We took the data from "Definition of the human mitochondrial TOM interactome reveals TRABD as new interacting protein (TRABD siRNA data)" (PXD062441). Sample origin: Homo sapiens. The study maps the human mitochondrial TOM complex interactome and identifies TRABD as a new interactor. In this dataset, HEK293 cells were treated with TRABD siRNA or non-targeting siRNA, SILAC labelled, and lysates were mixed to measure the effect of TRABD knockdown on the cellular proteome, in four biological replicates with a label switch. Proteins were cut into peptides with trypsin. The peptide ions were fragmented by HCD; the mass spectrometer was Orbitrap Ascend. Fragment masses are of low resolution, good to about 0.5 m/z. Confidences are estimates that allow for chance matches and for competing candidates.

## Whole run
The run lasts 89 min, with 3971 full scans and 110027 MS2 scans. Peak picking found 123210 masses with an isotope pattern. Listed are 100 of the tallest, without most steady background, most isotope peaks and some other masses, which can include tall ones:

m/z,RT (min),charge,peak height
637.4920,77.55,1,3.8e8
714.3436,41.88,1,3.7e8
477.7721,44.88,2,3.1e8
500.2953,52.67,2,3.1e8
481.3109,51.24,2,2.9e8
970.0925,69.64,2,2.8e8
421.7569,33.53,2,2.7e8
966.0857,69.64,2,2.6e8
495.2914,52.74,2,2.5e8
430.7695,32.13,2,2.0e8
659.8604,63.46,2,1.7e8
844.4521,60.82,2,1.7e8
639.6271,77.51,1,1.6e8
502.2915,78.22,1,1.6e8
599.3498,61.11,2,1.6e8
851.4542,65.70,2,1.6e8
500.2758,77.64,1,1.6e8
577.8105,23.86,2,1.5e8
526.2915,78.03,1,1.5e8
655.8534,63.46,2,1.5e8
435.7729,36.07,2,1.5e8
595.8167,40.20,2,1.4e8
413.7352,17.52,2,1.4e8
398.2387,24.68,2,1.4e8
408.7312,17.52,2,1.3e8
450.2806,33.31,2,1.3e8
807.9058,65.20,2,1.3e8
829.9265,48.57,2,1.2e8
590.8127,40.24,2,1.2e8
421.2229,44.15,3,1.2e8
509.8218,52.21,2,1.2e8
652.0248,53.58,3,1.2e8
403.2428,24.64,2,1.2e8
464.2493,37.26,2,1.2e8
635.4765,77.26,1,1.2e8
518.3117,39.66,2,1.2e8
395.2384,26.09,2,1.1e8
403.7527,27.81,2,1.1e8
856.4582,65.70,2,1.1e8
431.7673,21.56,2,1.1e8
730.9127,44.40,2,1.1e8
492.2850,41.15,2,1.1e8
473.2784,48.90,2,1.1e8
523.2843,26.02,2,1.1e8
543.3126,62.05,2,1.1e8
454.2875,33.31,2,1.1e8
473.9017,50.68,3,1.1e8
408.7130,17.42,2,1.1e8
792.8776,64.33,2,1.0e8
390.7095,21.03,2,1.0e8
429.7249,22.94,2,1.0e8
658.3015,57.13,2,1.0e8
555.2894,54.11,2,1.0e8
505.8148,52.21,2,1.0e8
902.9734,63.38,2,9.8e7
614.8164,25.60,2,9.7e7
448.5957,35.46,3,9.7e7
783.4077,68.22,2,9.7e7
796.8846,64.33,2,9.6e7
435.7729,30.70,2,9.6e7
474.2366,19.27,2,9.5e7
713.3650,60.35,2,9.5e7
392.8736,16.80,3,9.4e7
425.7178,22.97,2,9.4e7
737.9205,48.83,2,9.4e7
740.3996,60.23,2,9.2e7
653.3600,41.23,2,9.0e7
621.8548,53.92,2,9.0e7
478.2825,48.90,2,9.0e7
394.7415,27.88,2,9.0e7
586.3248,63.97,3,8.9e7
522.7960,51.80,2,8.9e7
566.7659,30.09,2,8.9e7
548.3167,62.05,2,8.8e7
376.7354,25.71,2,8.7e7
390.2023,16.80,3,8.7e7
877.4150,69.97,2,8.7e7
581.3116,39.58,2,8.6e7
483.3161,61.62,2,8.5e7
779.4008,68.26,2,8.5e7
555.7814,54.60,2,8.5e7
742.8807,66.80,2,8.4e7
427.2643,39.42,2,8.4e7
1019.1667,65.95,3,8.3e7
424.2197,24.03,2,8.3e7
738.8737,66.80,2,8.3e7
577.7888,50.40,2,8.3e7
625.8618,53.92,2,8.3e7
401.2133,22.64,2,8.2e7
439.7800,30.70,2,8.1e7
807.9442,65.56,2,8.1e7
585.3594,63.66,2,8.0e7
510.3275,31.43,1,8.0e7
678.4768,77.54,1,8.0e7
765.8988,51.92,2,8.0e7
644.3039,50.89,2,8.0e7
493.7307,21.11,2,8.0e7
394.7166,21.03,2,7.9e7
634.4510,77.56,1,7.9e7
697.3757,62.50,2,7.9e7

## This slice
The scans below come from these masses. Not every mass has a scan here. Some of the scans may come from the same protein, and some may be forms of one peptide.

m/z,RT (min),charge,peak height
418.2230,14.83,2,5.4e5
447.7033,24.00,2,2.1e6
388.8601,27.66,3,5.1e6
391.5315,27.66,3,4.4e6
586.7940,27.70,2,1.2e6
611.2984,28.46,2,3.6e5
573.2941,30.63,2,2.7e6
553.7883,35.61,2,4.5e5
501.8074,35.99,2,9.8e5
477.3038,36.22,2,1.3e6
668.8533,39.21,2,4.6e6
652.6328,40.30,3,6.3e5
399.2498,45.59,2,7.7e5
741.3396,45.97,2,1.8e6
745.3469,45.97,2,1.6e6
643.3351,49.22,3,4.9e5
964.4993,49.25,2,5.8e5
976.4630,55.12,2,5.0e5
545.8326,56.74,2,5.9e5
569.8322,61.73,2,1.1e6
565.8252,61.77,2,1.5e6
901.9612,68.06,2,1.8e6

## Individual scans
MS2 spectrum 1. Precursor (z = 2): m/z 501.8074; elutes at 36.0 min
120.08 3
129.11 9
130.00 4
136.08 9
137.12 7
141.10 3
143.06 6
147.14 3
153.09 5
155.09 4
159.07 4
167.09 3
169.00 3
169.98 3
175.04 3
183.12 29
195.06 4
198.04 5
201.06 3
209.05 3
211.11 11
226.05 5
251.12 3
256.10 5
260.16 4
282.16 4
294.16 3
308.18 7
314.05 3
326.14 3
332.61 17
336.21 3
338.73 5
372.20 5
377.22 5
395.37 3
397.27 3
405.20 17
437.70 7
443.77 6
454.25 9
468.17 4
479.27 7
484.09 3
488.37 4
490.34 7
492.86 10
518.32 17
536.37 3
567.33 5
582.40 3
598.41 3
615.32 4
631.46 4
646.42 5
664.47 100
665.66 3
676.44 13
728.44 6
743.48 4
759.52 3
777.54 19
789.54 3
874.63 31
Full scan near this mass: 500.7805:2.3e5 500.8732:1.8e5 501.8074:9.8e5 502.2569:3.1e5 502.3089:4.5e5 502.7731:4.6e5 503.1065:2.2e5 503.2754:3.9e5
What it could be: {"(+57.02)-APLPLGHIK": "fairly high, 85%"}
Source protein: Leukotriene A-4 hydrolase (LTA4H, P09960)
What each peak is:
120.08 3 ?
129.11 9 b1
130.00 4 ?
136.08 9 ?
137.12 7 ?
141.10 3 ?
143.06 6 ?
147.14 3 y1
153.09 5 ?
155.09 4 ?
159.07 4 ?
167.09 3 ?
169.00 3 ?
169.98 3 ?
175.04 3 ?
183.12 29 ?
195.06 4 ?
198.04 5 ?
201.06 3 ?
209.05 3 ?
211.11 11 ?
226.05 5 ?
251.12 3 ?
256.10 5 ?
260.16 4 y2
282.16 4 ?
294.16 3 ?
308.18 7 ?
314.05 3 ?
326.14 3 ?
332.61 17 y6++
336.21 3 ?
338.73 5 ?
372.20 5 ?
377.22 5 ?
395.37 3 ?
397.27 3 y3
405.20 17 ?
437.70 7 ?
443.77 6 ?
454.25 9 y4
468.17 4 ?
479.27 7 ?
484.09 3 ?
488.37 4 ?
490.34 7 ?
492.86 10 precursor-H2O++
518.32 17 ?
536.37 3 ?
567.33 5 y5
582.40 3 ?
598.41 3 ?
615.32 4 ?
631.46 4 ?
646.42 5 y6-H2O
664.47 100 y6
665.66 3 y6 M+1
676.44 13 ?
728.44 6 ?
743.48 4 b7
759.52 3 y7-H2O
777.54 19 y7
789.54 3 ?
874.63 31 y8

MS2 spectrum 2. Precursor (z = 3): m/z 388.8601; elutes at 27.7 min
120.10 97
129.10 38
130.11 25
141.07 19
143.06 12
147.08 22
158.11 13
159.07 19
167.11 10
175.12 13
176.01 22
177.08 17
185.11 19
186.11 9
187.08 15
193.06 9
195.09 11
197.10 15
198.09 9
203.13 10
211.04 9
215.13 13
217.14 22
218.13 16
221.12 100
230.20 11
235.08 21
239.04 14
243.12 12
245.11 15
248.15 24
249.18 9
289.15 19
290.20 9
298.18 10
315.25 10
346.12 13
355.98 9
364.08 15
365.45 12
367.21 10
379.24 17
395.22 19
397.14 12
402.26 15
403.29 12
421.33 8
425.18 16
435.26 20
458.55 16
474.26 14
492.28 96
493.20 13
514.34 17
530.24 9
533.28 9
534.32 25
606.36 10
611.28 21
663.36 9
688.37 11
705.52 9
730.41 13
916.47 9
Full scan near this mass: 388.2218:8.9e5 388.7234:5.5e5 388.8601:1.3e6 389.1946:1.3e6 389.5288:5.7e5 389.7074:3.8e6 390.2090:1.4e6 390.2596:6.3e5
What it could be: {"TFGETHPFTK": "high, 99%"}
Source protein: Leukotriene A-4 hydrolase (LTA4H, P09960)
What each peak is:
120.10 97 imm(F)
129.10 38 y1-H2O
130.11 25 ?
141.07 19 ?
143.06 12 ?
147.08 22 y1
158.11 13 ?
159.07 19 ?
167.11 10 ?
175.12 13 ?
176.01 22 ?
177.08 17 ?
185.11 19 ?
186.11 9 ?
187.08 15 ?
193.06 9 ?
195.09 11 ?
197.10 15 ?
198.09 9 ?
203.13 10 ?
211.04 9 ?
215.13 13 ?
217.14 22 ?
218.13 16 ?
221.12 100 a2
230.20 11 ?
235.08 21 ?
239.04 14 ?
243.12 12 ?
245.11 15 ?
248.15 24 y2
249.18 9 ?
289.15 19 ?
290.20 9 ?
298.18 10 ?
315.25 10 y5++
346.12 13 ?
355.98 9 ?
364.08 15 ?
365.45 12 ?
367.21 10 ?
379.24 17 ?
395.22 19 y3
397.14 12 ?
402.26 15 ?
403.29 12 ?
421.33 8 ?
425.18 16 ?
435.26 20 b4
458.55 16 ?
474.26 14 y4-H2O
492.28 96 y4
493.20 13 y4 M+1
514.34 17 ?
530.24 9 ?
533.28 9 ?
534.32 25 ?
606.36 10 ?
611.28 21 ?
663.36 9 ?
688.37 11 ?
705.52 9 ?
730.41 13 y6
916.47 9 y8

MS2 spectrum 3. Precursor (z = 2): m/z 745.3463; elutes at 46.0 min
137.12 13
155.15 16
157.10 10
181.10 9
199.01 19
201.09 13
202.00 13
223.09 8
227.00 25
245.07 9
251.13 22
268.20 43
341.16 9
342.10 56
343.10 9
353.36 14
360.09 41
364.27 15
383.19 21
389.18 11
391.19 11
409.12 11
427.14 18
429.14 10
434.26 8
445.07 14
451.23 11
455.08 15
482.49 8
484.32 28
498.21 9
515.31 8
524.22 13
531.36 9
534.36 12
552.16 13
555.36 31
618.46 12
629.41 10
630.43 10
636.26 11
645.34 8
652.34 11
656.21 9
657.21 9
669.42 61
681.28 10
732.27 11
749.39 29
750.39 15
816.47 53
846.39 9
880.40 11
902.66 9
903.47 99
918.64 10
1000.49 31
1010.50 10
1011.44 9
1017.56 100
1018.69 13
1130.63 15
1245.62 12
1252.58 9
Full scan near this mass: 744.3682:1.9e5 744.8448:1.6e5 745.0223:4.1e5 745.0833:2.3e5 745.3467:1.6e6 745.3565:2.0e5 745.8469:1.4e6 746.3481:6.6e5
What it could be: {"EDDLNSFNATDLK(+8.01)": "high, 99%"}
Source protein: Leukotriene A-4 hydrolase (LTA4H, P09960)
What each peak is:
137.12 13 y1-H2O
155.15 16 y1
157.10 10 ?
181.10 9 ?
199.01 19 ?
201.09 13 ?
202.00 13 ?
223.09 8 ?
227.00 25 b2-H2O
245.07 9 b2
251.13 22 ?
268.20 43 y2
341.16 9 ?
342.10 56 b3-H2O
343.10 9 ?
353.36 14 ?
360.09 41 b3
364.27 15 ?
383.19 21 y3
389.18 11 ?
391.19 11 ?
409.12 11 ?
427.14 18 ?
429.14 10 ?
434.26 8 ?
445.07 14 ?
451.23 11 ?
455.08 15 ?
482.49 8 ?
484.32 28 y4
498.21 9 ?
515.31 8 ?
524.22 13 ?
531.36 9 ?
534.36 12 ?
552.16 13 ?
555.36 31 y5
618.46 12 ?
629.41 10 ?
630.43 10 ?
636.26 11 ?
645.34 8 ?
652.34 11 y6-NH3
656.21 9 b6-H2O
657.21 9 b6-NH3
669.42 61 y6
681.28 10 ?
732.27 11 ?
749.39 29 ?
750.39 15 ?
816.47 53 y7
846.39 9 ?
880.40 11 ?
902.66 9 ?
903.47 99 y8
918.64 10 ?
1000.49 31 y9-NH3
1010.50 10 ?
1011.44 9 ?
1017.56 100 y9
1018.69 13 y9 M+1
1130.63 15 y10
1245.62 12 y11
1252.58 9 ?

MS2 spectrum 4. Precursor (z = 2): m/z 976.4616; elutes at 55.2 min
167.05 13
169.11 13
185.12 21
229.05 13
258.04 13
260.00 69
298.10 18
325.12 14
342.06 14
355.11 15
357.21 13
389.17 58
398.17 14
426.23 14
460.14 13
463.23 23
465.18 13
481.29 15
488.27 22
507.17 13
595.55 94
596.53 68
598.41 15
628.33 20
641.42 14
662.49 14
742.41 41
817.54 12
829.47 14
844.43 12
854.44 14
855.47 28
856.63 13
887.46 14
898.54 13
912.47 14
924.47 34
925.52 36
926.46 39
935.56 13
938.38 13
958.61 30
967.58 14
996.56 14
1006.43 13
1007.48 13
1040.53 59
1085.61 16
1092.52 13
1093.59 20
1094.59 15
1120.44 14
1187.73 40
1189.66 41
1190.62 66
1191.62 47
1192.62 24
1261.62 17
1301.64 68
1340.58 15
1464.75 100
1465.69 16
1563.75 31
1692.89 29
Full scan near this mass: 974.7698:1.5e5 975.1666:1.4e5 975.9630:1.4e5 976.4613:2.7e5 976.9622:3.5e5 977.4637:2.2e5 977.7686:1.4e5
What it could be: {"MQEVYNFNAINNSEIR(+10.01)": "high, 99%"}
Source protein: Leukotriene A-4 hydrolase (LTA4H, P09960)
What each peak is:
167.05 13 y1-H2O
169.11 13 ?
185.12 21 y1
229.05 13 ?
258.04 13 ?
260.00 69 b2
298.10 18 y2
325.12 14 ?
342.06 14 ?
355.11 15 ?
357.21 13 ?
389.17 58 b3
398.17 14 ?
426.23 14 ?
460.14 13 a4
463.23 23 ?
465.18 13 ?
481.29 15 ?
488.27 22 b4
507.17 13 ?
595.55 94 ?
596.53 68 ?
598.41 15 ?
628.33 20 y5
641.42 14 ?
662.49 14 ?
742.41 41 y6
817.54 12 ?
829.47 14 ?
844.43 12 ?
854.44 14 ?
855.47 28 y7
856.63 13 y7 M+1
887.46 14 ?
898.54 13 ?
912.47 14 b7
924.47 34 ?
925.52 36 ?
926.46 39 y8
935.56 13 ?
938.38 13 ?
958.61 30 ?
967.58 14 precursor-H2O++
996.56 14 ?
1006.43 13 ?
1007.48 13 ?
1040.53 59 y9
1085.61 16 ?
1092.52 13 ?
1093.59 20 ?
1094.59 15 ?
1120.44 14 ?
1187.73 40 y10
1189.66 41 ?
1190.62 66 ?
1191.62 47 ?
1192.62 24 ?
1261.62 17 ?
1301.64 68 y11
1340.58 15 ?
1464.75 100 y12
1465.69 16 y12 M+1
1563.75 31 y13
1692.89 29 y14

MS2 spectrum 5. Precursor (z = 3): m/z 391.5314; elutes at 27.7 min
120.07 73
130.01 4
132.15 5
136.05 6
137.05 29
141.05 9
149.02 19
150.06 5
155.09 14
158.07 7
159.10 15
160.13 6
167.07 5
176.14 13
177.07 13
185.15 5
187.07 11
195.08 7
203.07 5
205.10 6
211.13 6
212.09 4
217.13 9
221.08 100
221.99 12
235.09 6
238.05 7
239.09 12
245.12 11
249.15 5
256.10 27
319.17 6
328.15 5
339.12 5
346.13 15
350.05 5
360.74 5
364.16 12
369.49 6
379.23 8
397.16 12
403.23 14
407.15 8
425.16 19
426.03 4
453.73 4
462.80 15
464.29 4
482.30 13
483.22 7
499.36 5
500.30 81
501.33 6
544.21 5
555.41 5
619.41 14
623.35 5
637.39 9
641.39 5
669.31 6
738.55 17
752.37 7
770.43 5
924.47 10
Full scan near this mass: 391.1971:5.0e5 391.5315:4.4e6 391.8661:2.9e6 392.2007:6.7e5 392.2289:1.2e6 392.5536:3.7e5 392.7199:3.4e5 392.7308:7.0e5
Relative to scan 2, this peptide measures about 8.01 Da heavier. Shifted by that mass, divided by the ion's charge: scan 2's y1 to 155.09, y2 to 256.10, y3 to 403.23, y4 to 500.30, y5++ to 319.17.
What it could be: {"TFGETHPFTK(+8.01)": "high, 99%"}
Source protein: Leukotriene A-4 hydrolase (LTA4H, P09960)
What each peak is:
120.07 73 imm(F)
130.01 4 ?
132.15 5 ?
136.05 6 ?
137.05 29 y1-H2O
141.05 9 ?
149.02 19 ?
150.06 5 ?
155.09 14 y1
158.07 7 ?
159.10 15 ?
160.13 6 ?
167.07 5 ?
176.14 13 ?
177.07 13 ?
185.15 5 ?
187.07 11 ?
195.08 7 ?
203.07 5 ?
205.10 6 ?
211.13 6 ?
212.09 4 ?
217.13 9 ?
221.08 100 a2
221.99 12 ?
235.09 6 ?
238.05 7 ?
239.09 12 y2-NH3
245.12 11 ?
249.15 5 b2
256.10 27 y2
319.17 6 y5++
328.15 5 ?
339.12 5 ?
346.13 15 ?
350.05 5 ?
360.74 5 ?
364.16 12 ?
369.49 6 ?
379.23 8 ?
397.16 12 ?
403.23 14 y3
407.15 8 a4
425.16 19 ?
426.03 4 ?
453.73 4 ?
462.80 15 y8++
464.29 4 ?
482.30 13 y4-H2O
483.22 7 ?
499.36 5 ?
500.30 81 y4
501.33 6 y4 M+1
544.21 5 ?
555.41 5 ?
619.41 14 ?
623.35 5 ?
637.39 9 y5
641.39 5 ?
669.31 6 ?
738.55 17 y6
752.37 7 b7-H2O
770.43 5 b7
924.47 10 y8

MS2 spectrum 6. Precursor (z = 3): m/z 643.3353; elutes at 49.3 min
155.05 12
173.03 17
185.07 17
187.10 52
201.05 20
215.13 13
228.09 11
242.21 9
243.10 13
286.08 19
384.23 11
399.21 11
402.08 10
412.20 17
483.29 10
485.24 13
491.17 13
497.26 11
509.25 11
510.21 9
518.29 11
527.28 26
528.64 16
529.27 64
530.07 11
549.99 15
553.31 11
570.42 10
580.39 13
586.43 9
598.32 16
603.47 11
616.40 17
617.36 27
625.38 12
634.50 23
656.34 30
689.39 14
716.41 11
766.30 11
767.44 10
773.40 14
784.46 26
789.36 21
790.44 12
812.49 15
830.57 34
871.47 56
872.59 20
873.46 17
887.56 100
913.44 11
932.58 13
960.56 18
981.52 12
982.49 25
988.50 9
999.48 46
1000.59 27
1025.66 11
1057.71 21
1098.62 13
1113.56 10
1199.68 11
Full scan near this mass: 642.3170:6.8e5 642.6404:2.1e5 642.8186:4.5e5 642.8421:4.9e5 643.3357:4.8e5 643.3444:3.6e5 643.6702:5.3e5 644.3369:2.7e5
What it could be: {"TLTGTAALTVQSQEDNLR(+10.01)": "high, 99%"}
Source protein: Leukotriene A-4 hydrolase (LTA4H, P09960)
What each peak is:
155.05 12 ?
173.03 17 ?
185.07 17 y1
187.10 52 a2
201.05 20 ?
215.13 13 b2
228.09 11 ?
242.21 9 ?
243.10 13 ?
286.08 19 ?
384.23 11 ?
399.21 11 ?
402.08 10 ?
412.20 17 y3
483.29 10 ?
485.24 13 ?
491.17 13 ?
497.26 11 ?
509.25 11 ?
510.21 9 ?
518.29 11 ?
527.28 26 y4
528.64 16 ?
529.27 64 b11++
530.07 11 ?
549.99 15 y9++
553.31 11 ?
570.42 10 ?
580.39 13 ?
586.43 9 ?
598.32 16 b7-H2O
603.47 11 ?
616.40 17 b7
617.36 27 ?
625.38 12 ?
634.50 23 ?
656.34 30 y5
689.39 14 ?
716.41 11 ?
766.30 11 ?
767.44 10 ?
773.40 14 ?
784.46 26 y6
789.36 21 ?
790.44 12 ?
812.49 15 b9-H2O
830.57 34 b9
871.47 56 y7
872.59 20 ?
873.46 17 ?
887.56 100 ?
913.44 11 ?
932.58 13 ?
960.56 18 ?
981.52 12 y8-H2O
982.49 25 y8-NH3
988.50 9 ?
999.48 46 y8
1000.59 27 y8 M+1
1025.66 11 ?
1057.71 21 b11
1098.62 13 y9
1113.56 10 ?
1199.68 11 y10

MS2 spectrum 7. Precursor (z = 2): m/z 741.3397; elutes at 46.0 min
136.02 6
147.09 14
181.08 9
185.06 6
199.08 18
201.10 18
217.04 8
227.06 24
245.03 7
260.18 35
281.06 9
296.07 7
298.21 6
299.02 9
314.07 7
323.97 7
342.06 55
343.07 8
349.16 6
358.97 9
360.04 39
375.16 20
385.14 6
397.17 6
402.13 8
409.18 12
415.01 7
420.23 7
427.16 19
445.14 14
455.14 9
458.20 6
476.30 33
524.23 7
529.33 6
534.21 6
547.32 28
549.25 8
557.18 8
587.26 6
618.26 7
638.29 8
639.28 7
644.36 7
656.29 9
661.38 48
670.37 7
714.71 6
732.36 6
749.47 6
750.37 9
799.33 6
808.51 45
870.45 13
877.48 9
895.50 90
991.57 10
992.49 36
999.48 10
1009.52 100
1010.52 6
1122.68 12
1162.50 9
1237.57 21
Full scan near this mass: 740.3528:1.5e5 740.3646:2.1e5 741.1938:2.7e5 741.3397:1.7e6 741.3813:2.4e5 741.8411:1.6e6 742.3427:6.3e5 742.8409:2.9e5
Against scan 3, the neutral mass is about 8.01 Da lighter. Shared peaks include scan 3's b2 and b3. Shifted by that mass: that scan's y1 to 147.09, y2 to 260.18, y3 to 375.16, y4 to 476.30, y5 to 547.32.
What it could be: {"EDDLNSFNATDLK": "high, 99%"}
Source protein: Leukotriene A-4 hydrolase (LTA4H, P09960)
What each peak is:
136.02 6 ?
147.09 14 y1
181.08 9 ?
185.06 6 ?
199.08 18 ?
201.10 18 ?
217.04 8 a2
227.06 24 b2-H2O
245.03 7 b2
260.18 35 y2
281.06 9 ?
296.07 7 ?
298.21 6 ?
299.02 9 ?
314.07 7 ?
323.97 7 ?
342.06 55 b3-H2O
343.07 8 ?
349.16 6 ?
358.97 9 ?
360.04 39 b3
375.16 20 y3
385.14 6 ?
397.17 6 ?
402.13 8 ?
409.18 12 ?
415.01 7 ?
420.23 7 ?
427.16 19 ?
445.14 14 a4
455.14 9 b4-H2O
458.20 6 y4-H2O
476.30 33 y4
524.23 7 ?
529.33 6 y5-H2O
534.21 6 ?
547.32 28 y5
549.25 8 ?
557.18 8 ?
587.26 6 b5
618.26 7 ?
638.29 8 ?
639.28 7 ?
644.36 7 y6-NH3
656.29 9 b6-H2O
661.38 48 y6
670.37 7 ?
714.71 6 ?
732.36 6 precursor-H2O++
749.47 6 ?
750.37 9 ?
799.33 6 ?
808.51 45 y7
870.45 13 ?
877.48 9 y8-H2O
895.50 90 y8
991.57 10 y9-H2O
992.49 36 y9-NH3
999.48 10 ?
1009.52 100 y9
1010.52 6 y9 M+1
1122.68 12 y10
1162.50 9 ?
1237.57 21 y11

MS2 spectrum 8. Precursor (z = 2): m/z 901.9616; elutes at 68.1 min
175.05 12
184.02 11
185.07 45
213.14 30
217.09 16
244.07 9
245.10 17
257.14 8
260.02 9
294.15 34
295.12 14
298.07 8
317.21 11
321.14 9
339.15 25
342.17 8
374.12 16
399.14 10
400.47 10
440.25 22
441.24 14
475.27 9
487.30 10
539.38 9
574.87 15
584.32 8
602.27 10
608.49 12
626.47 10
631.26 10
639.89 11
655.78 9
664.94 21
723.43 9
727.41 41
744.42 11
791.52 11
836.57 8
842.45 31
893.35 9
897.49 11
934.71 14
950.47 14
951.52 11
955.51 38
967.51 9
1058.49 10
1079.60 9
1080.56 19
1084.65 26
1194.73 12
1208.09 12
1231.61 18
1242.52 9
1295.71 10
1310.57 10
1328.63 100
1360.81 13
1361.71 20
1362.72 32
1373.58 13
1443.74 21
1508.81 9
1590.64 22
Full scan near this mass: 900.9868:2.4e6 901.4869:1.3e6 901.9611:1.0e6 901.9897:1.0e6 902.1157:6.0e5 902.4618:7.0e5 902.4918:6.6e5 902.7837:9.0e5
What it could be: {"VLFDPFELDTSVTPGR(+10.01)": "high, 99%"}
Source protein: Periodic tryptophan protein 2 homolog (PWP2, Q15269)
What each peak is:
175.05 12 ?
184.02 11 ?
185.07 45 y1 or a2
213.14 30 b2
217.09 16 ?
244.07 9 ?
245.10 17 ?
257.14 8 ?
260.02 9 ?
294.15 34 ?
295.12 14 ?
298.07 8 ?
317.21 11 ?
321.14 9 y3-H2O
339.15 25 y3
342.17 8 b3-H2O
374.12 16 ?
399.14 10 ?
400.47 10 ?
440.25 22 y4
441.24 14 ?
475.27 9 b4
487.30 10 ?
539.38 9 y5
574.87 15 ?
584.32 8 ?
602.27 10 ?
608.49 12 ?
626.47 10 y6
631.26 10 ?
639.89 11 ?
655.78 9 ?
664.94 21 y12++
723.43 9 ?
727.41 41 y7
744.42 11 ?
791.52 11 ?
836.57 8 ?
842.45 31 y8
893.35 9 ?
897.49 11 ?
934.71 14 ?
950.47 14 ?
951.52 11 ?
955.51 38 y9
967.51 9 ?
1058.49 10 b9-H2O
1079.60 9 ?
1080.56 19 ?
1084.65 26 y10
1194.73 12 ?
1208.09 12 ?
1231.61 18 y11
1242.52 9 ?
1295.71 10 ?
1310.57 10 ?
1328.63 100 y12
1360.81 13 ?
1361.71 20 ?
1362.72 32 ?
1373.58 13 ?
1443.74 21 y13
1508.81 9 ?
1590.64 22 y14

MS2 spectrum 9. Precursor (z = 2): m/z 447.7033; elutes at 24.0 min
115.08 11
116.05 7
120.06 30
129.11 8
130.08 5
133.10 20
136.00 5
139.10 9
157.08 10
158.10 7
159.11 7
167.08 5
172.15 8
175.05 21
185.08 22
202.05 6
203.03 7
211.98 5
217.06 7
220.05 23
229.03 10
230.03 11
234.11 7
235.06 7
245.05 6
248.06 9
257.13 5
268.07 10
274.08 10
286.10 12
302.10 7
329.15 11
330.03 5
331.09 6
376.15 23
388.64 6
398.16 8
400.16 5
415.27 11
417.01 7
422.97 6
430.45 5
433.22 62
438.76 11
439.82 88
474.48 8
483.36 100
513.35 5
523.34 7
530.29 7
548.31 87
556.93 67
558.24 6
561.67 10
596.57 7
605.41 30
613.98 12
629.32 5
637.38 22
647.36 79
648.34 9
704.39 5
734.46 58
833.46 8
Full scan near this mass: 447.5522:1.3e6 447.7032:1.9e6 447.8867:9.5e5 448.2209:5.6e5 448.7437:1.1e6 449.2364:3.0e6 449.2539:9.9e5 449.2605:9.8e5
What it could be: {"C(+57.02)SVDFTR(+10.01)": "high, 99%"}
Source protein: Leukotriene A-4 hydrolase (LTA4H, P09960)
What each peak is:
115.08 11 ?
116.05 7 ?
120.06 30 imm(F)
129.11 8 ?
130.08 5 ?
133.10 20 a1
136.00 5 ?
139.10 9 ?
157.08 10 ?
158.10 7 ?
159.11 7 ?
167.08 5 y1-H2O
172.15 8 ?
175.05 21 ?
185.08 22 y1
202.05 6 ?
203.03 7 ?
211.98 5 ?
217.06 7 ?
220.05 23 a2
229.03 10 ?
230.03 11 b2-H2O
234.11 7 ?
235.06 7 ?
245.05 6 ?
248.06 9 b2
257.13 5 ?
268.07 10 y2-H2O
274.08 10 ?
286.10 12 y2
302.10 7 ?
329.15 11 b3-H2O
330.03 5 ?
331.09 6 ?
376.15 23 ?
388.64 6 ?
398.16 8 ?
400.16 5 ?
415.27 11 y3-H2O
417.01 7 ?
422.97 6 ?
430.45 5 ?
433.22 62 y3
438.76 11 precursor-H2O++
439.82 88 ?
474.48 8 ?
483.36 100 ?
513.35 5 ?
523.34 7 ?
530.29 7 y4-H2O
548.31 87 y4
556.93 67 ?
558.24 6 ?
561.67 10 ?
596.57 7 ?
605.41 30 ?
613.98 12 ?
629.32 5 y5-H2O
637.38 22 ?
647.36 79 y5
648.34 9 y5 M+1
704.39 5 ?
734.46 58 y6
833.46 8 ?

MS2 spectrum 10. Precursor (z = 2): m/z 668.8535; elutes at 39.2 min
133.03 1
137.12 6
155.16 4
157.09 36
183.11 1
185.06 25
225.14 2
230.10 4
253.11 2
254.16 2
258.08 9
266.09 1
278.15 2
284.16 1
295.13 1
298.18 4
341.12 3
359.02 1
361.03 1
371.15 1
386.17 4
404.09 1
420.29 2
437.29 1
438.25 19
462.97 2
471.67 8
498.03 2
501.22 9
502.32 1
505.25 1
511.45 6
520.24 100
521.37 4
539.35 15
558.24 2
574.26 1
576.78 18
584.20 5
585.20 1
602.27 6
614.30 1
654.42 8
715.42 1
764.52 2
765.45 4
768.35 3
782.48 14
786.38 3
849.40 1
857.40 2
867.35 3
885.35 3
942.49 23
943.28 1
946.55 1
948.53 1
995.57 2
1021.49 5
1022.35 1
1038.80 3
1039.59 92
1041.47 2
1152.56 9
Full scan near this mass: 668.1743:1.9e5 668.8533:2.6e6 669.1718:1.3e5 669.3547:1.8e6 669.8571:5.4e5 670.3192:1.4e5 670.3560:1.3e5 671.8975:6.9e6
What it could be: {"AILPC(+57.02)QDTPSVK(+8.01)": "high, 99%"}
Source protein: Leukotriene A-4 hydrolase (LTA4H, P09960)
What each peak is:
133.03 1 ?
137.12 6 y1-H2O
155.16 4 y1
157.09 36 a2
183.11 1 ?
185.06 25 b2
225.14 2 ?
230.10 4 ?
253.11 2 ?
254.16 2 y2
258.08 9 ?
266.09 1 ?
278.15 2 ?
284.16 1 ?
295.13 1 ?
298.18 4 b3
341.12 3 y3
359.02 1 ?
361.03 1 ?
371.15 1 ?
386.17 4 ?
404.09 1 ?
420.29 2 ?
437.29 1 ?
438.25 19 y4
462.97 2 ?
471.67 8 y8++
498.03 2 ?
501.22 9 ?
502.32 1 ?
505.25 1 ?
511.45 6 ?
520.24 100 y9++
521.37 4 ?
539.35 15 y5
558.24 2 ?
574.26 1 ?
576.78 18 y10++
584.20 5 ?
585.20 1 ?
602.27 6 ?
614.30 1 ?
654.42 8 y6
715.42 1 ?
764.52 2 ?
765.45 4 y7-NH3
768.35 3 ?
782.48 14 y7
786.38 3 ?
849.40 1 ?
857.40 2 ?
867.35 3 ?
885.35 3 ?
942.49 23 y8
943.28 1 ?
946.55 1 ?
948.53 1 ?
995.57 2 ?
1021.49 5 y9-H2O
1022.35 1 y9-H2O M+1
1038.80 3 ?
1039.59 92 y9
1041.47 2 ?
1152.56 9 y10

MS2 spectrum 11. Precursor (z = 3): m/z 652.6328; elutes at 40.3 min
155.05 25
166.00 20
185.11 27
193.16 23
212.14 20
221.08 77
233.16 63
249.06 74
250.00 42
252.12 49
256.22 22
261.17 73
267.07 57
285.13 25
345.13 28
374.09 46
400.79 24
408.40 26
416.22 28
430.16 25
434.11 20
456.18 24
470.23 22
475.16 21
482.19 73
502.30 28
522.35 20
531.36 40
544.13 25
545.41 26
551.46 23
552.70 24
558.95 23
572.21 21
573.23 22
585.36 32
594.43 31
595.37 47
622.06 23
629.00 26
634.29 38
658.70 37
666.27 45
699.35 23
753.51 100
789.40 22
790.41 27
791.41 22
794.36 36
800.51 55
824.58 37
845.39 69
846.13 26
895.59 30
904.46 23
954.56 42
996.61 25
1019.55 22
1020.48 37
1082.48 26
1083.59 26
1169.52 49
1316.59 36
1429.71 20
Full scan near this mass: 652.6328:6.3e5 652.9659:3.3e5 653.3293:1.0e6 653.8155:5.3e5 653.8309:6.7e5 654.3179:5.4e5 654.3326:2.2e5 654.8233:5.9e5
What it could be: {"EHPYLFSQC(+57.02)QAIHC(+57.02)R(+10.01)": "high, 99%"}
Source protein: Leukotriene A-4 hydrolase (LTA4H, P09960)
What each peak is:
155.05 25 ?
166.00 20 ?
185.11 27 y1
193.16 23 ?
212.14 20 ?
221.08 77 ?
233.16 63 ?
249.06 74 b2-H2O
250.00 42 ?
252.12 49 ?
256.22 22 ?
261.17 73 ?
267.07 57 b2
285.13 25 ?
345.13 28 y2
374.09 46 ?
400.79 24 ?
408.40 26 ?
416.22 28 ?
430.16 25 ?
434.11 20 ?
456.18 24 ?
470.23 22 ?
475.16 21 ?
482.19 73 y3
502.30 28 ?
522.35 20 ?
531.36 40 ?
544.13 25 ?
545.41 26 ?
551.46 23 ?
552.70 24 ?
558.95 23 ?
572.21 21 ?
573.23 22 b9-NH3++ or b9-H2O++
585.36 32 y9++
594.43 31 ?
595.37 47 y4
622.06 23 ?
629.00 26 ?
634.29 38 ?
658.70 37 y10++
666.27 45 y5
699.35 23 ?
753.51 100 ?
789.40 22 ?
790.41 27 ?
791.41 22 ?
794.36 36 y6
800.51 55 ?
824.58 37 ?
845.39 69 y13++
846.13 26 ?
895.59 30 ?
904.46 23 ?
954.56 42 y7
996.61 25 ?
1019.55 22 ?
1020.48 37 ?
1082.48 26 y8
1083.59 26 ?
1169.52 49 y9
1316.59 36 y10
1429.71 20 y11

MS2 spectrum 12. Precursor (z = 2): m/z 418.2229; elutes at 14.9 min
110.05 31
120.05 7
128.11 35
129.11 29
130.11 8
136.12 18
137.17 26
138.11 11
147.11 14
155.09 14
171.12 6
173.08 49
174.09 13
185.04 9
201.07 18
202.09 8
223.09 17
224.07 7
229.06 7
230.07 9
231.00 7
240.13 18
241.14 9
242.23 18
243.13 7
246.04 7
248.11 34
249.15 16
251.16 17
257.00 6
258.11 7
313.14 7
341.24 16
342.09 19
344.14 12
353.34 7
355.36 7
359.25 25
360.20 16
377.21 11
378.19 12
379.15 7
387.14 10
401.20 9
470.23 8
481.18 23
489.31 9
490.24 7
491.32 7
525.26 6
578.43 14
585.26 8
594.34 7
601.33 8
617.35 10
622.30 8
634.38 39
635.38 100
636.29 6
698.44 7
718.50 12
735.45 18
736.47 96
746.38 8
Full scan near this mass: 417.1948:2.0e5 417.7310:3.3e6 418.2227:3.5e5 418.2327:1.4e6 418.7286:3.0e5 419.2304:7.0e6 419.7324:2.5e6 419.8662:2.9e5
What it could be: {"HLDDLSK(+8.01)": "fairly high, 90%"}
Source protein: Periodic tryptophan protein 2 homolog (PWP2, Q15269)
What each peak is:
110.05 31 ?
120.05 7 ?
128.11 35 ?
129.11 29 ?
130.11 8 ?
136.12 18 ?
137.17 26 y1-H2O
138.11 11 ?
147.11 14 ?
155.09 14 y1
171.12 6 ?
173.08 49 ?
174.09 13 ?
185.04 9 ?
201.07 18 ?
202.09 8 ?
223.09 17 a2
224.07 7 ?
229.06 7 ?
230.07 9 ?
231.00 7 ?
240.13 18 ?
241.14 9 ?
242.23 18 y2
243.13 7 ?
246.04 7 ?
248.11 34 ?
249.15 16 ?
251.16 17 b2
257.00 6 ?
258.11 7 ?
313.14 7 ?
341.24 16 ?
342.09 19 ?
344.14 12 ?
353.34 7 ?
355.36 7 y3
359.25 25 ?
360.20 16 ?
377.21 11 ?
378.19 12 ?
379.15 7 ?
387.14 10 ?
401.20 9 ?
470.23 8 y4
481.18 23 b4
489.31 9 ?
490.24 7 ?
491.32 7 ?
525.26 6 ?
578.43 14 ?
585.26 8 y5
594.34 7 b5
601.33 8 ?
617.35 10 ?
622.30 8 ?
634.38 39 ?
635.38 100 ?
636.29 6 ?
698.44 7 y6
718.50 12 ?
735.45 18 ?
736.47 96 ?
746.38 8 ?

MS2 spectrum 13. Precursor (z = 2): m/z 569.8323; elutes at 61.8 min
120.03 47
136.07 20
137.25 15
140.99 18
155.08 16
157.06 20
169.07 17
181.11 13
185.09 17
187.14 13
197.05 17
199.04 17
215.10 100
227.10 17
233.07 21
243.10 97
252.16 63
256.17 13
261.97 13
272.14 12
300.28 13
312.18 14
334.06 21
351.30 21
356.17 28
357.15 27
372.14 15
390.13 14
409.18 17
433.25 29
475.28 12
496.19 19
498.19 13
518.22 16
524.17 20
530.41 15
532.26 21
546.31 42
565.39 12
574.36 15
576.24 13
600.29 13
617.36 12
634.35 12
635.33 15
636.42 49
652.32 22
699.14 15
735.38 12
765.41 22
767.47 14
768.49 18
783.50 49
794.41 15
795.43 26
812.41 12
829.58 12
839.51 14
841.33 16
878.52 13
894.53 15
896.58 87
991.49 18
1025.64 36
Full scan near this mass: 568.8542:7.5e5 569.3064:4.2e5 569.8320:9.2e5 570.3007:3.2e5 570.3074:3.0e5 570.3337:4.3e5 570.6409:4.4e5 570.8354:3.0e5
What it could be: {"IELFADVVPK(+8.01)": "high, 99%"}
Source protein: Peptidyl-prolyl cis-trans isomerase H (PPIH, O43447)
What each peak is:
120.03 47 imm(F)
136.07 20 ?
137.25 15 ?
140.99 18 ?
155.08 16 y1
157.06 20 ?
169.07 17 ?
181.11 13 ?
185.09 17 ?
187.14 13 ?
197.05 17 ?
199.04 17 ?
215.10 100 a2
227.10 17 ?
233.07 21 ?
243.10 97 b2
252.16 63 y2
256.17 13 ?
261.97 13 ?
272.14 12 ?
300.28 13 ?
312.18 14 ?
334.06 21 ?
351.30 21 y3
356.17 28 b3
357.15 27 ?
372.14 15 ?
390.13 14 ?
409.18 17 ?
433.25 29 ?
475.28 12 a4
496.19 19 ?
498.19 13 ?
518.22 16 ?
524.17 20 ?
530.41 15 ?
532.26 21 ?
546.31 42 ?
565.39 12 y5
574.36 15 b5
576.24 13 ?
600.29 13 ?
617.36 12 ?
634.35 12 ?
635.33 15 ?
636.42 49 y6
652.32 22 ?
699.14 15 ?
735.38 12 ?
765.41 22 ?
767.47 14 ?
768.49 18 ?
783.50 49 y7
794.41 15 ?
795.43 26 ?
812.41 12 ?
829.58 12 ?
839.51 14 ?
841.33 16 ?
878.52 13 y8-H2O
894.53 15 ?
896.58 87 y8
991.49 18 ?
1025.64 36 y9

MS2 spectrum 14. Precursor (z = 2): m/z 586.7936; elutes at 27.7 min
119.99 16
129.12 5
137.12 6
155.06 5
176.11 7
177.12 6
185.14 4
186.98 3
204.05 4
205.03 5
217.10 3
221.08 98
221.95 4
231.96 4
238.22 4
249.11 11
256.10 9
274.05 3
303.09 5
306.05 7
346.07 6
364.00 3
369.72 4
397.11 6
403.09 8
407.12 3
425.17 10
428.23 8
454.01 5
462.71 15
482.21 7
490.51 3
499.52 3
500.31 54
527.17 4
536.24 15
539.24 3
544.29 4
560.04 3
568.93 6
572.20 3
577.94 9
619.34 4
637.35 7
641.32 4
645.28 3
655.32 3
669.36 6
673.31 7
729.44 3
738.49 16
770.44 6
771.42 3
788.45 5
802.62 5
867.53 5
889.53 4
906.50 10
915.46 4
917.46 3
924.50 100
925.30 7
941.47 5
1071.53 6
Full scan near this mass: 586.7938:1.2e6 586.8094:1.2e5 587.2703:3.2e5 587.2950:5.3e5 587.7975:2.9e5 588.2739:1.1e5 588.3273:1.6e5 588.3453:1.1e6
The same neutral mass as scan 5, in a different charge state and at about the same time. Shared peaks include scan 5's y1, y2, y3, y4, y5, y6, y8 and y8++.
What it could be: {"TFGETHPFTK(+8.01)": "high, 99%"}
Source protein: Leukotriene A-4 hydrolase (LTA4H, P09960)
What each peak is:
119.99 16 imm(F)
129.12 5 ?
137.12 6 y1-H2O
155.06 5 y1
176.11 7 ?
177.12 6 ?
185.14 4 ?
186.98 3 ?
204.05 4 ?
205.03 5 ?
217.10 3 ?
221.08 98 a2
221.95 4 ?
231.96 4 ?
238.22 4 y2-H2O
249.11 11 b2
256.10 9 y2
274.05 3 ?
303.09 5 ?
306.05 7 ?
346.07 6 ?
364.00 3 ?
369.72 4 y6++
397.11 6 ?
403.09 8 y3
407.12 3 a4
425.17 10 y7-H2O++
428.23 8 ?
454.01 5 ?
462.71 15 y8++
482.21 7 y4-H2O
490.51 3 ?
499.52 3 ?
500.31 54 y4
527.17 4 ?
536.24 15 b5
539.24 3 ?
544.29 4 ?
560.04 3 ?
568.93 6 ?
572.20 3 ?
577.94 9 precursor-H2O++
619.34 4 y5-H2O
637.35 7 y5
641.32 4 ?
645.28 3 a6
655.32 3 b6-H2O
669.36 6 ?
673.31 7 b6
729.44 3 ?
738.49 16 y6
770.44 6 b7
771.42 3 b7 M+1
788.45 5 ?
802.62 5 ?
867.53 5 y7
889.53 4 ?
906.50 10 y8-H2O
915.46 4 ?
917.46 3 b8
924.50 100 y8
925.30 7 ?
941.47 5 ?
1071.53 6 y9

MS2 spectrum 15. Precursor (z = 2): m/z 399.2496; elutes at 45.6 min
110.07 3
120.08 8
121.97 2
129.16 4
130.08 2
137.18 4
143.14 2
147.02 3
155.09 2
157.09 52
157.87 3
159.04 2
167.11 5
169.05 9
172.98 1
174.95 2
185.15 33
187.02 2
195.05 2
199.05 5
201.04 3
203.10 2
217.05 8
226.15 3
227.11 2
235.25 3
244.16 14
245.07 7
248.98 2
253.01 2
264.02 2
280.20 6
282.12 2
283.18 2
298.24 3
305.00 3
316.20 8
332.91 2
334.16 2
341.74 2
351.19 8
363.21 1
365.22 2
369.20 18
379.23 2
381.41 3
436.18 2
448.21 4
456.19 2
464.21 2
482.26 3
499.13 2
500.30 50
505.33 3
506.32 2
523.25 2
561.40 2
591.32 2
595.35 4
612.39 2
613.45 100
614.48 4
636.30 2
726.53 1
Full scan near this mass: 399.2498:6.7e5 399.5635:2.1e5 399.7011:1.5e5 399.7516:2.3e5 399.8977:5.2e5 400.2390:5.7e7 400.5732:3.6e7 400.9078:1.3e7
What it could be: {"AILMALR(+10.01)": "high, 99%"}
Source protein: Periodic tryptophan protein 2 homolog (PWP2, Q15269)
What each peak is:
110.07 3 ?
120.08 8 ?
121.97 2 ?
129.16 4 ?
130.08 2 ?
137.18 4 ?
143.14 2 ?
147.02 3 ?
155.09 2 ?
157.09 52 a2
157.87 3 ?
159.04 2 ?
167.11 5 ?
169.05 9 ?
172.98 1 ?
174.95 2 ?
185.15 33 y1 or b2
187.02 2 ?
195.05 2 ?
199.05 5 ?
201.04 3 ?
203.10 2 ?
217.05 8 ?
226.15 3 ?
227.11 2 ?
235.25 3 ?
244.16 14 ?
245.07 7 ?
248.98 2 ?
253.01 2 ?
264.02 2 ?
280.20 6 ?
282.12 2 ?
283.18 2 ?
298.24 3 ?
305.00 3 ?
316.20 8 ?
332.91 2 ?
334.16 2 ?
341.74 2 ?
351.19 8 ?
363.21 1 ?
365.22 2 ?
369.20 18 y3
379.23 2 ?
381.41 3 ?
436.18 2 ?
448.21 4 ?
456.19 2 ?
464.21 2 ?
482.26 3 ?
499.13 2 ?
500.30 50 y4
505.33 3 ?
506.32 2 ?
523.25 2 ?
561.40 2 ?
591.32 2 ?
595.35 4 ?
612.39 2 ?
613.45 100 y5
614.48 4 y5 M+1
636.30 2 ?
726.53 1 ?

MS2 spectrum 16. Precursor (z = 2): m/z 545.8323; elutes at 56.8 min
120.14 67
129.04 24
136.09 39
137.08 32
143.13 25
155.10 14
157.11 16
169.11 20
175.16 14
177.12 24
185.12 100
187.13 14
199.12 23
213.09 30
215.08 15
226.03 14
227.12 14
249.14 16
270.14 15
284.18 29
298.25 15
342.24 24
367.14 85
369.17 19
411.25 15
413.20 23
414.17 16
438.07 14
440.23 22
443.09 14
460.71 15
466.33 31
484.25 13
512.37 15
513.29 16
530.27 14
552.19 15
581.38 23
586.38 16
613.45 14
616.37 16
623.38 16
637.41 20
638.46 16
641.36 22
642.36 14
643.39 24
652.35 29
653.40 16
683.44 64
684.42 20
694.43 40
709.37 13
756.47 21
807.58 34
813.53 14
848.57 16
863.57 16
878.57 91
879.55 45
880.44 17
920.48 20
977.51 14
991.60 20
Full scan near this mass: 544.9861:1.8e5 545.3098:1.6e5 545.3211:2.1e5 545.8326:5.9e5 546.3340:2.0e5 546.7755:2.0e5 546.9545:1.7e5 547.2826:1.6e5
What it could be: {"VLALLDVPDK(+8.01)": "high, 99%"}
Source protein: Golgi-resident adenosine 3',5'-bisphosphate 3'-phosphatase (BPNT2, Q9NX62)
What each peak is:
120.14 67 ?
129.04 24 ?
136.09 39 ?
137.08 32 ?
143.13 25 ?
155.10 14 y1
157.11 16 ?
169.11 20 ?
175.16 14 ?
177.12 24 ?
185.12 100 a2
187.13 14 ?
199.12 23 ?
213.09 30 b2
215.08 15 ?
226.03 14 ?
227.12 14 ?
249.14 16 ?
270.14 15 y2
284.18 29 b3
298.25 15 ?
342.24 24 ?
367.14 85 y3
369.17 19 ?
411.25 15 ?
413.20 23 ?
414.17 16 ?
438.07 14 ?
440.23 22 ?
443.09 14 ?
460.71 15 ?
466.33 31 y4
484.25 13 ?
512.37 15 ?
513.29 16 ?
530.27 14 ?
552.19 15 ?
581.38 23 y5
586.38 16 ?
613.45 14 ?
616.37 16 ?
623.38 16 ?
637.41 20 ?
638.46 16 ?
641.36 22 ?
642.36 14 ?
643.39 24 ?
652.35 29 ?
653.40 16 ?
683.44 64 ?
684.42 20 ?
694.43 40 y6
709.37 13 ?
756.47 21 ?
807.58 34 y7
813.53 14 ?
848.57 16 ?
863.57 16 ?
878.57 91 y8
879.55 45 y8 M+1
880.44 17 ?
920.48 20 ?
977.51 14 ?
991.60 20 y9

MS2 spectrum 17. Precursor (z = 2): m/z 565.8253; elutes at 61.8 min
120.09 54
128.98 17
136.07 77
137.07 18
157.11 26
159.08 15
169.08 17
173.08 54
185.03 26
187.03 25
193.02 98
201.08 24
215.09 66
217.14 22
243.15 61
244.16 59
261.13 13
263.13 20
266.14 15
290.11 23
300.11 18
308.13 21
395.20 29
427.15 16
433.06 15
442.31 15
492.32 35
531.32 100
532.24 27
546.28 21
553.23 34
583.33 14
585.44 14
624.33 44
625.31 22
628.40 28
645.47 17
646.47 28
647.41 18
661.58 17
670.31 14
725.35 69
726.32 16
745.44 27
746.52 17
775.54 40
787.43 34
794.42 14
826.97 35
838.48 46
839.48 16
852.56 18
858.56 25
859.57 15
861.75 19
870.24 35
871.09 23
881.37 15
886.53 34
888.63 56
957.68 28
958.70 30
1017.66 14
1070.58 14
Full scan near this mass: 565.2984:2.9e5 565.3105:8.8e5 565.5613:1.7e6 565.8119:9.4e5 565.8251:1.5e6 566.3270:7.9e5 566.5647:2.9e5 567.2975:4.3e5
Compared with scan 13, the neutral mass is about 8.01 Da lighter. Recurring here: that scan's b2. Moved by the same mass: scan 13's y6 to 628.40, y7 to 775.54, y8 to 888.63, y9 to 1017.66.
What it could be: {"IELFADVVPK": "high, 99%"}
Source protein: Peptidyl-prolyl cis-trans isomerase H (PPIH, O43447)
What each peak is:
120.09 54 imm(F)
128.98 17 ?
136.07 77 ?
137.07 18 ?
157.11 26 ?
159.08 15 ?
169.08 17 ?
173.08 54 ?
185.03 26 ?
187.03 25 ?
193.02 98 ?
201.08 24 ?
215.09 66 a2
217.14 22 ?
243.15 61 b2
244.16 59 ?
261.13 13 ?
263.13 20 ?
266.14 15 ?
290.11 23 ?
300.11 18 ?
308.13 21 ?
395.20 29 ?
427.15 16 ?
433.06 15 ?
442.31 15 y4
492.32 35 ?
531.32 100 ?
532.24 27 ?
546.28 21 ?
553.23 34 ?
583.33 14 ?
585.44 14 ?
624.33 44 ?
625.31 22 ?
628.40 28 y6
645.47 17 ?
646.47 28 ?
647.41 18 ?
661.58 17 ?
670.31 14 ?
725.35 69 ?
726.32 16 ?
745.44 27 ?
746.52 17 ?
775.54 40 y7
787.43 34 ?
794.42 14 ?
826.97 35 ?
838.48 46 ?
839.48 16 ?
852.56 18 ?
858.56 25 ?
859.57 15 ?
861.75 19 ?
870.24 35 ?
871.09 23 ?
881.37 15 ?
886.53 34 ?
888.63 56 y8
957.68 28 ?
958.70 30 ?
1017.66 14 y9
1070.58 14 ?

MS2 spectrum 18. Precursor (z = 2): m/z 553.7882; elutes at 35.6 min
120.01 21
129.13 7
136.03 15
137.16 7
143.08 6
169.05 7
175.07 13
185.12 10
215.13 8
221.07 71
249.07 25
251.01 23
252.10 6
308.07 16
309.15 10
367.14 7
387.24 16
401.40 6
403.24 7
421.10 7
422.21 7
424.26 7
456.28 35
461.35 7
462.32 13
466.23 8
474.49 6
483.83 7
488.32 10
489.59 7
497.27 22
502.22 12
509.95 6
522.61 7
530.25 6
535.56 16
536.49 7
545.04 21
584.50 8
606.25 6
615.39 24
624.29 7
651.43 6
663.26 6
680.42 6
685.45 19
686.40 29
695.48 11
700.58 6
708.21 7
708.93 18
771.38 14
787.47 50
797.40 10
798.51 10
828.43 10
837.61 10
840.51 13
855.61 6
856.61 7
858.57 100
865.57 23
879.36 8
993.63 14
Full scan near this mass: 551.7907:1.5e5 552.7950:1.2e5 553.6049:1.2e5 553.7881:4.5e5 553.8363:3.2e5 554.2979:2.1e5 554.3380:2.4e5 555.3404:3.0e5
What it could be: {"TFATALDTTR(+10.01)": "high, 99%"}
Source protein: HAUS augmin-like complex subunit 8 (HAUS8, Q9BT25)
What each peak is:
120.01 21 imm(F)
129.13 7 ?
136.03 15 ?
137.16 7 ?
143.08 6 ?
169.05 7 ?
175.07 13 ?
185.12 10 y1
215.13 8 ?
221.07 71 a2
249.07 25 b2
251.01 23 ?
252.10 6 ?
308.07 16 ?
309.15 10 ?
367.14 7 ?
387.24 16 y3
401.40 6 ?
403.24 7 b4-H2O
421.10 7 ?
422.21 7 ?
424.26 7 ?
456.28 35 ?
461.35 7 ?
462.32 13 ?
466.23 8 ?
474.49 6 ?
483.83 7 ?
488.32 10 ?
489.59 7 ?
497.27 22 ?
502.22 12 y4
509.95 6 ?
522.61 7 ?
530.25 6 ?
535.56 16 ?
536.49 7 ?
545.04 21 precursor-H2O++
584.50 8 ?
606.25 6 ?
615.39 24 y5
624.29 7 ?
651.43 6 ?
663.26 6 ?
680.42 6 ?
685.45 19 ?
686.40 29 y6
695.48 11 ?
700.58 6 ?
708.21 7 ?
708.93 18 ?
771.38 14 ?
787.47 50 y7
797.40 10 ?
798.51 10 ?
828.43 10 ?
837.61 10 ?
840.51 13 y8-H2O
855.61 6 ?
856.61 7 ?
858.57 100 y8
865.57 23 ?
879.36 8 ?
993.63 14 ?

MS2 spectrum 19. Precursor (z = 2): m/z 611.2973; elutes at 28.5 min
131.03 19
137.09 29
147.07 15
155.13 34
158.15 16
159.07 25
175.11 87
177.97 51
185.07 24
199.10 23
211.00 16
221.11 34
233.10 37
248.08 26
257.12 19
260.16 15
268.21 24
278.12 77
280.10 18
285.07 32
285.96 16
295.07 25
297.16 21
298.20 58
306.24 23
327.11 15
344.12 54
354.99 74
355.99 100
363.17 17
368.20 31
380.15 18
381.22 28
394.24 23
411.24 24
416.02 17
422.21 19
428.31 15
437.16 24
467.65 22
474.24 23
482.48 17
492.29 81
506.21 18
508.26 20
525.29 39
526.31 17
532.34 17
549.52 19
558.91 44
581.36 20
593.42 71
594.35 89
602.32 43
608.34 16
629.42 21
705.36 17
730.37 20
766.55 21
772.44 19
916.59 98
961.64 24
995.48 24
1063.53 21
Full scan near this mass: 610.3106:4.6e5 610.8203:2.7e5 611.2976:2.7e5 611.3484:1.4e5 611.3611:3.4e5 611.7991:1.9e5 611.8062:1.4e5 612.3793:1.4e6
Compared with scan 2, the neutral mass is about 57.02 Da heavier. The peaks in common include scan 2's y1, y2 and y8.
What it could be: {"(+57.02)-TFGETHPFTK": "fairly high, 85%"}
Source protein: Leukotriene A-4 hydrolase (LTA4H, P09960)
What each peak is:
131.03 19 a1
137.09 29 ?
147.07 15 y1
155.13 34 ?
158.15 16 ?
159.07 25 b1
175.11 87 ?
177.97 51 ?
185.07 24 ?
199.10 23 ?
211.00 16 ?
221.11 34 ?
233.10 37 ?
248.08 26 y2
257.12 19 ?
260.16 15 ?
268.21 24 ?
278.12 77 a2
280.10 18 ?
285.07 32 ?
285.96 16 ?
295.07 25 ?
297.16 21 ?
298.20 58 ?
306.24 23 b2
327.11 15 ?
344.12 54 ?
354.99 74 ?
355.99 100 ?
363.17 17 b3
368.20 31 ?
380.15 18 ?
381.22 28 ?
394.24 23 ?
411.24 24 ?
416.02 17 ?
422.21 19 ?
428.31 15 ?
437.16 24 ?
467.65 22 ?
474.24 23 b4-H2O or y4-H2O
482.48 17 ?
492.29 81 y4 or b4
506.21 18 ?
508.26 20 ?
525.29 39 ?
526.31 17 ?
532.34 17 y9++
549.52 19 ?
558.91 44 ?
581.36 20 ?
593.42 71 b5
594.35 89 ?
602.32 43 precursor-H2O++
608.34 16 ?
629.42 21 y5
705.36 17 ?
730.37 20 b6 or y6
766.55 21 ?
772.44 19 ?
916.59 98 y8
961.64 24 ?
995.48 24 ?
1063.53 21 y9

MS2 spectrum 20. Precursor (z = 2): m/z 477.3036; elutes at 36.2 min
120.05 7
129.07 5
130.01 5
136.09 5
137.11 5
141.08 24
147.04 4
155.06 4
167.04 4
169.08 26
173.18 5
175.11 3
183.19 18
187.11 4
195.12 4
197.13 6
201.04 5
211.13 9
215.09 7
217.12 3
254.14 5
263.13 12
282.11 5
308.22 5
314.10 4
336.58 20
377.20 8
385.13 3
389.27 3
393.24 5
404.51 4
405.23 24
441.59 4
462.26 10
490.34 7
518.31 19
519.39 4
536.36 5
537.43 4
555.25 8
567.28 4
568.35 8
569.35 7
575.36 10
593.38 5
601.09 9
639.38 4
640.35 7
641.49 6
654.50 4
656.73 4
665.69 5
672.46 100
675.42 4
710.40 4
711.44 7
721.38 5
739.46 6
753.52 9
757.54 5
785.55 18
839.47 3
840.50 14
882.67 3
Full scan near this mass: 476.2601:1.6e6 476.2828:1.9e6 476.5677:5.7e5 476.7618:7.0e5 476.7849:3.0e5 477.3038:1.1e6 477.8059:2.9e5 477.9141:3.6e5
What it could be: {"APLPLGHIK(+8.01)": "high, 99%"}
Source protein: Leukotriene A-4 hydrolase (LTA4H, P09960)
What each peak is:
120.05 7 ?
129.07 5 ?
130.01 5 ?
136.09 5 ?
137.11 5 y1-H2O
141.08 24 a2
147.04 4 ?
155.06 4 y1
167.04 4 ?
169.08 26 b2
173.18 5 ?
175.11 3 ?
183.19 18 ?
187.11 4 ?
195.12 4 ?
197.13 6 ?
201.04 5 ?
211.13 9 ?
215.09 7 ?
217.12 3 ?
254.14 5 a3
263.13 12 ?
282.11 5 b3
308.22 5 ?
314.10 4 ?
336.58 20 y6++
377.20 8 ?
385.13 3 ?
389.27 3 ?
393.24 5 ?
404.51 4 ?
405.23 24 y3
441.59 4 ?
462.26 10 y4
490.34 7 ?
518.31 19 ?
519.39 4 ?
536.36 5 ?
537.43 4 ?
555.25 8 ?
567.28 4 ?
568.35 8 ?
569.35 7 ?
575.36 10 y5
593.38 5 ?
601.09 9 ?
639.38 4 ?
640.35 7 ?
641.49 6 ?
654.50 4 ?
656.73 4 ?
665.69 5 ?
672.46 100 y6
675.42 4 ?
710.40 4 ?
711.44 7 ?
721.38 5 ?
739.46 6 ?
753.52 9 ?
757.54 5 ?
785.55 18 y7
839.47 3 ?
840.50 14 ?
882.67 3 ?

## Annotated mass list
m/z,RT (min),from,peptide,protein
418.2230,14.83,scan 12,HLDDLSK(+8.01),PWP2
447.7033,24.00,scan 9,C(+57.02)SVDFTR(+10.01),LTA4H
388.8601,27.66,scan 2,TFGETHPFTK,LTA4H
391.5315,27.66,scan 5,TFGETHPFTK(+8.01),LTA4H
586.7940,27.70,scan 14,TFGETHPFTK(+8.01),LTA4H
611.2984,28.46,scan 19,(+57.02)-TFGETHPFTK,LTA4H
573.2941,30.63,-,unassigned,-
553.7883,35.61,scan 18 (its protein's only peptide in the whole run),TFATALDTTR(+10.01),HAUS8 (rests on one peptide)
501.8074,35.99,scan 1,(+57.02)-APLPLGHIK,LTA4H
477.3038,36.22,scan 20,APLPLGHIK(+8.01),LTA4H
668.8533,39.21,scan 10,AILPC(+57.02)QDTPSVK(+8.01),LTA4H
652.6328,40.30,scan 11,EHPYLFSQC(+57.02)QAIHC(+57.02)R(+10.01),LTA4H
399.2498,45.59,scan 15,AILMALR(+10.01),PWP2
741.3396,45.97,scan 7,EDDLNSFNATDLK,LTA4H
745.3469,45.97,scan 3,EDDLNSFNATDLK(+8.01),LTA4H
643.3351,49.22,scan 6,TLTGTAALTVQSQEDNLR(+10.01),LTA4H
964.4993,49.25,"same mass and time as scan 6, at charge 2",TLTGTAALTVQSQEDNLR(+10.01),LTA4H
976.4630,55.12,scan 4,MQEVYNFNAINNSEIR(+10.01),LTA4H
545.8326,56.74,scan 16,VLALLDVPDK(+8.01),BPNT2
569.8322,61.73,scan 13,IELFADVVPK(+8.01),PPIH
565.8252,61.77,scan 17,IELFADVVPK,PPIH
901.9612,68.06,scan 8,VLFDPFELDTSVTPGR(+10.01),PWP2

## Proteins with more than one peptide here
- Scans 1, 2, 3, 4, 5, 6, 7, 9, 10, 11, 14, 19 and 20: 8 peptides of Leukotriene A-4 hydrolase (LTA4H, P09960). These scans cover residues 26-32, 34-51, 128-154, 356-365, 481-493, 511-519 and 521-536 of its 611 residues.
- Scans 8, 12 and 15: 3 peptides of Periodic tryptophan protein 2 homolog (PWP2, Q15269). These scans cover residues 734-749, 762-768 and 855-861 of its 919 residues.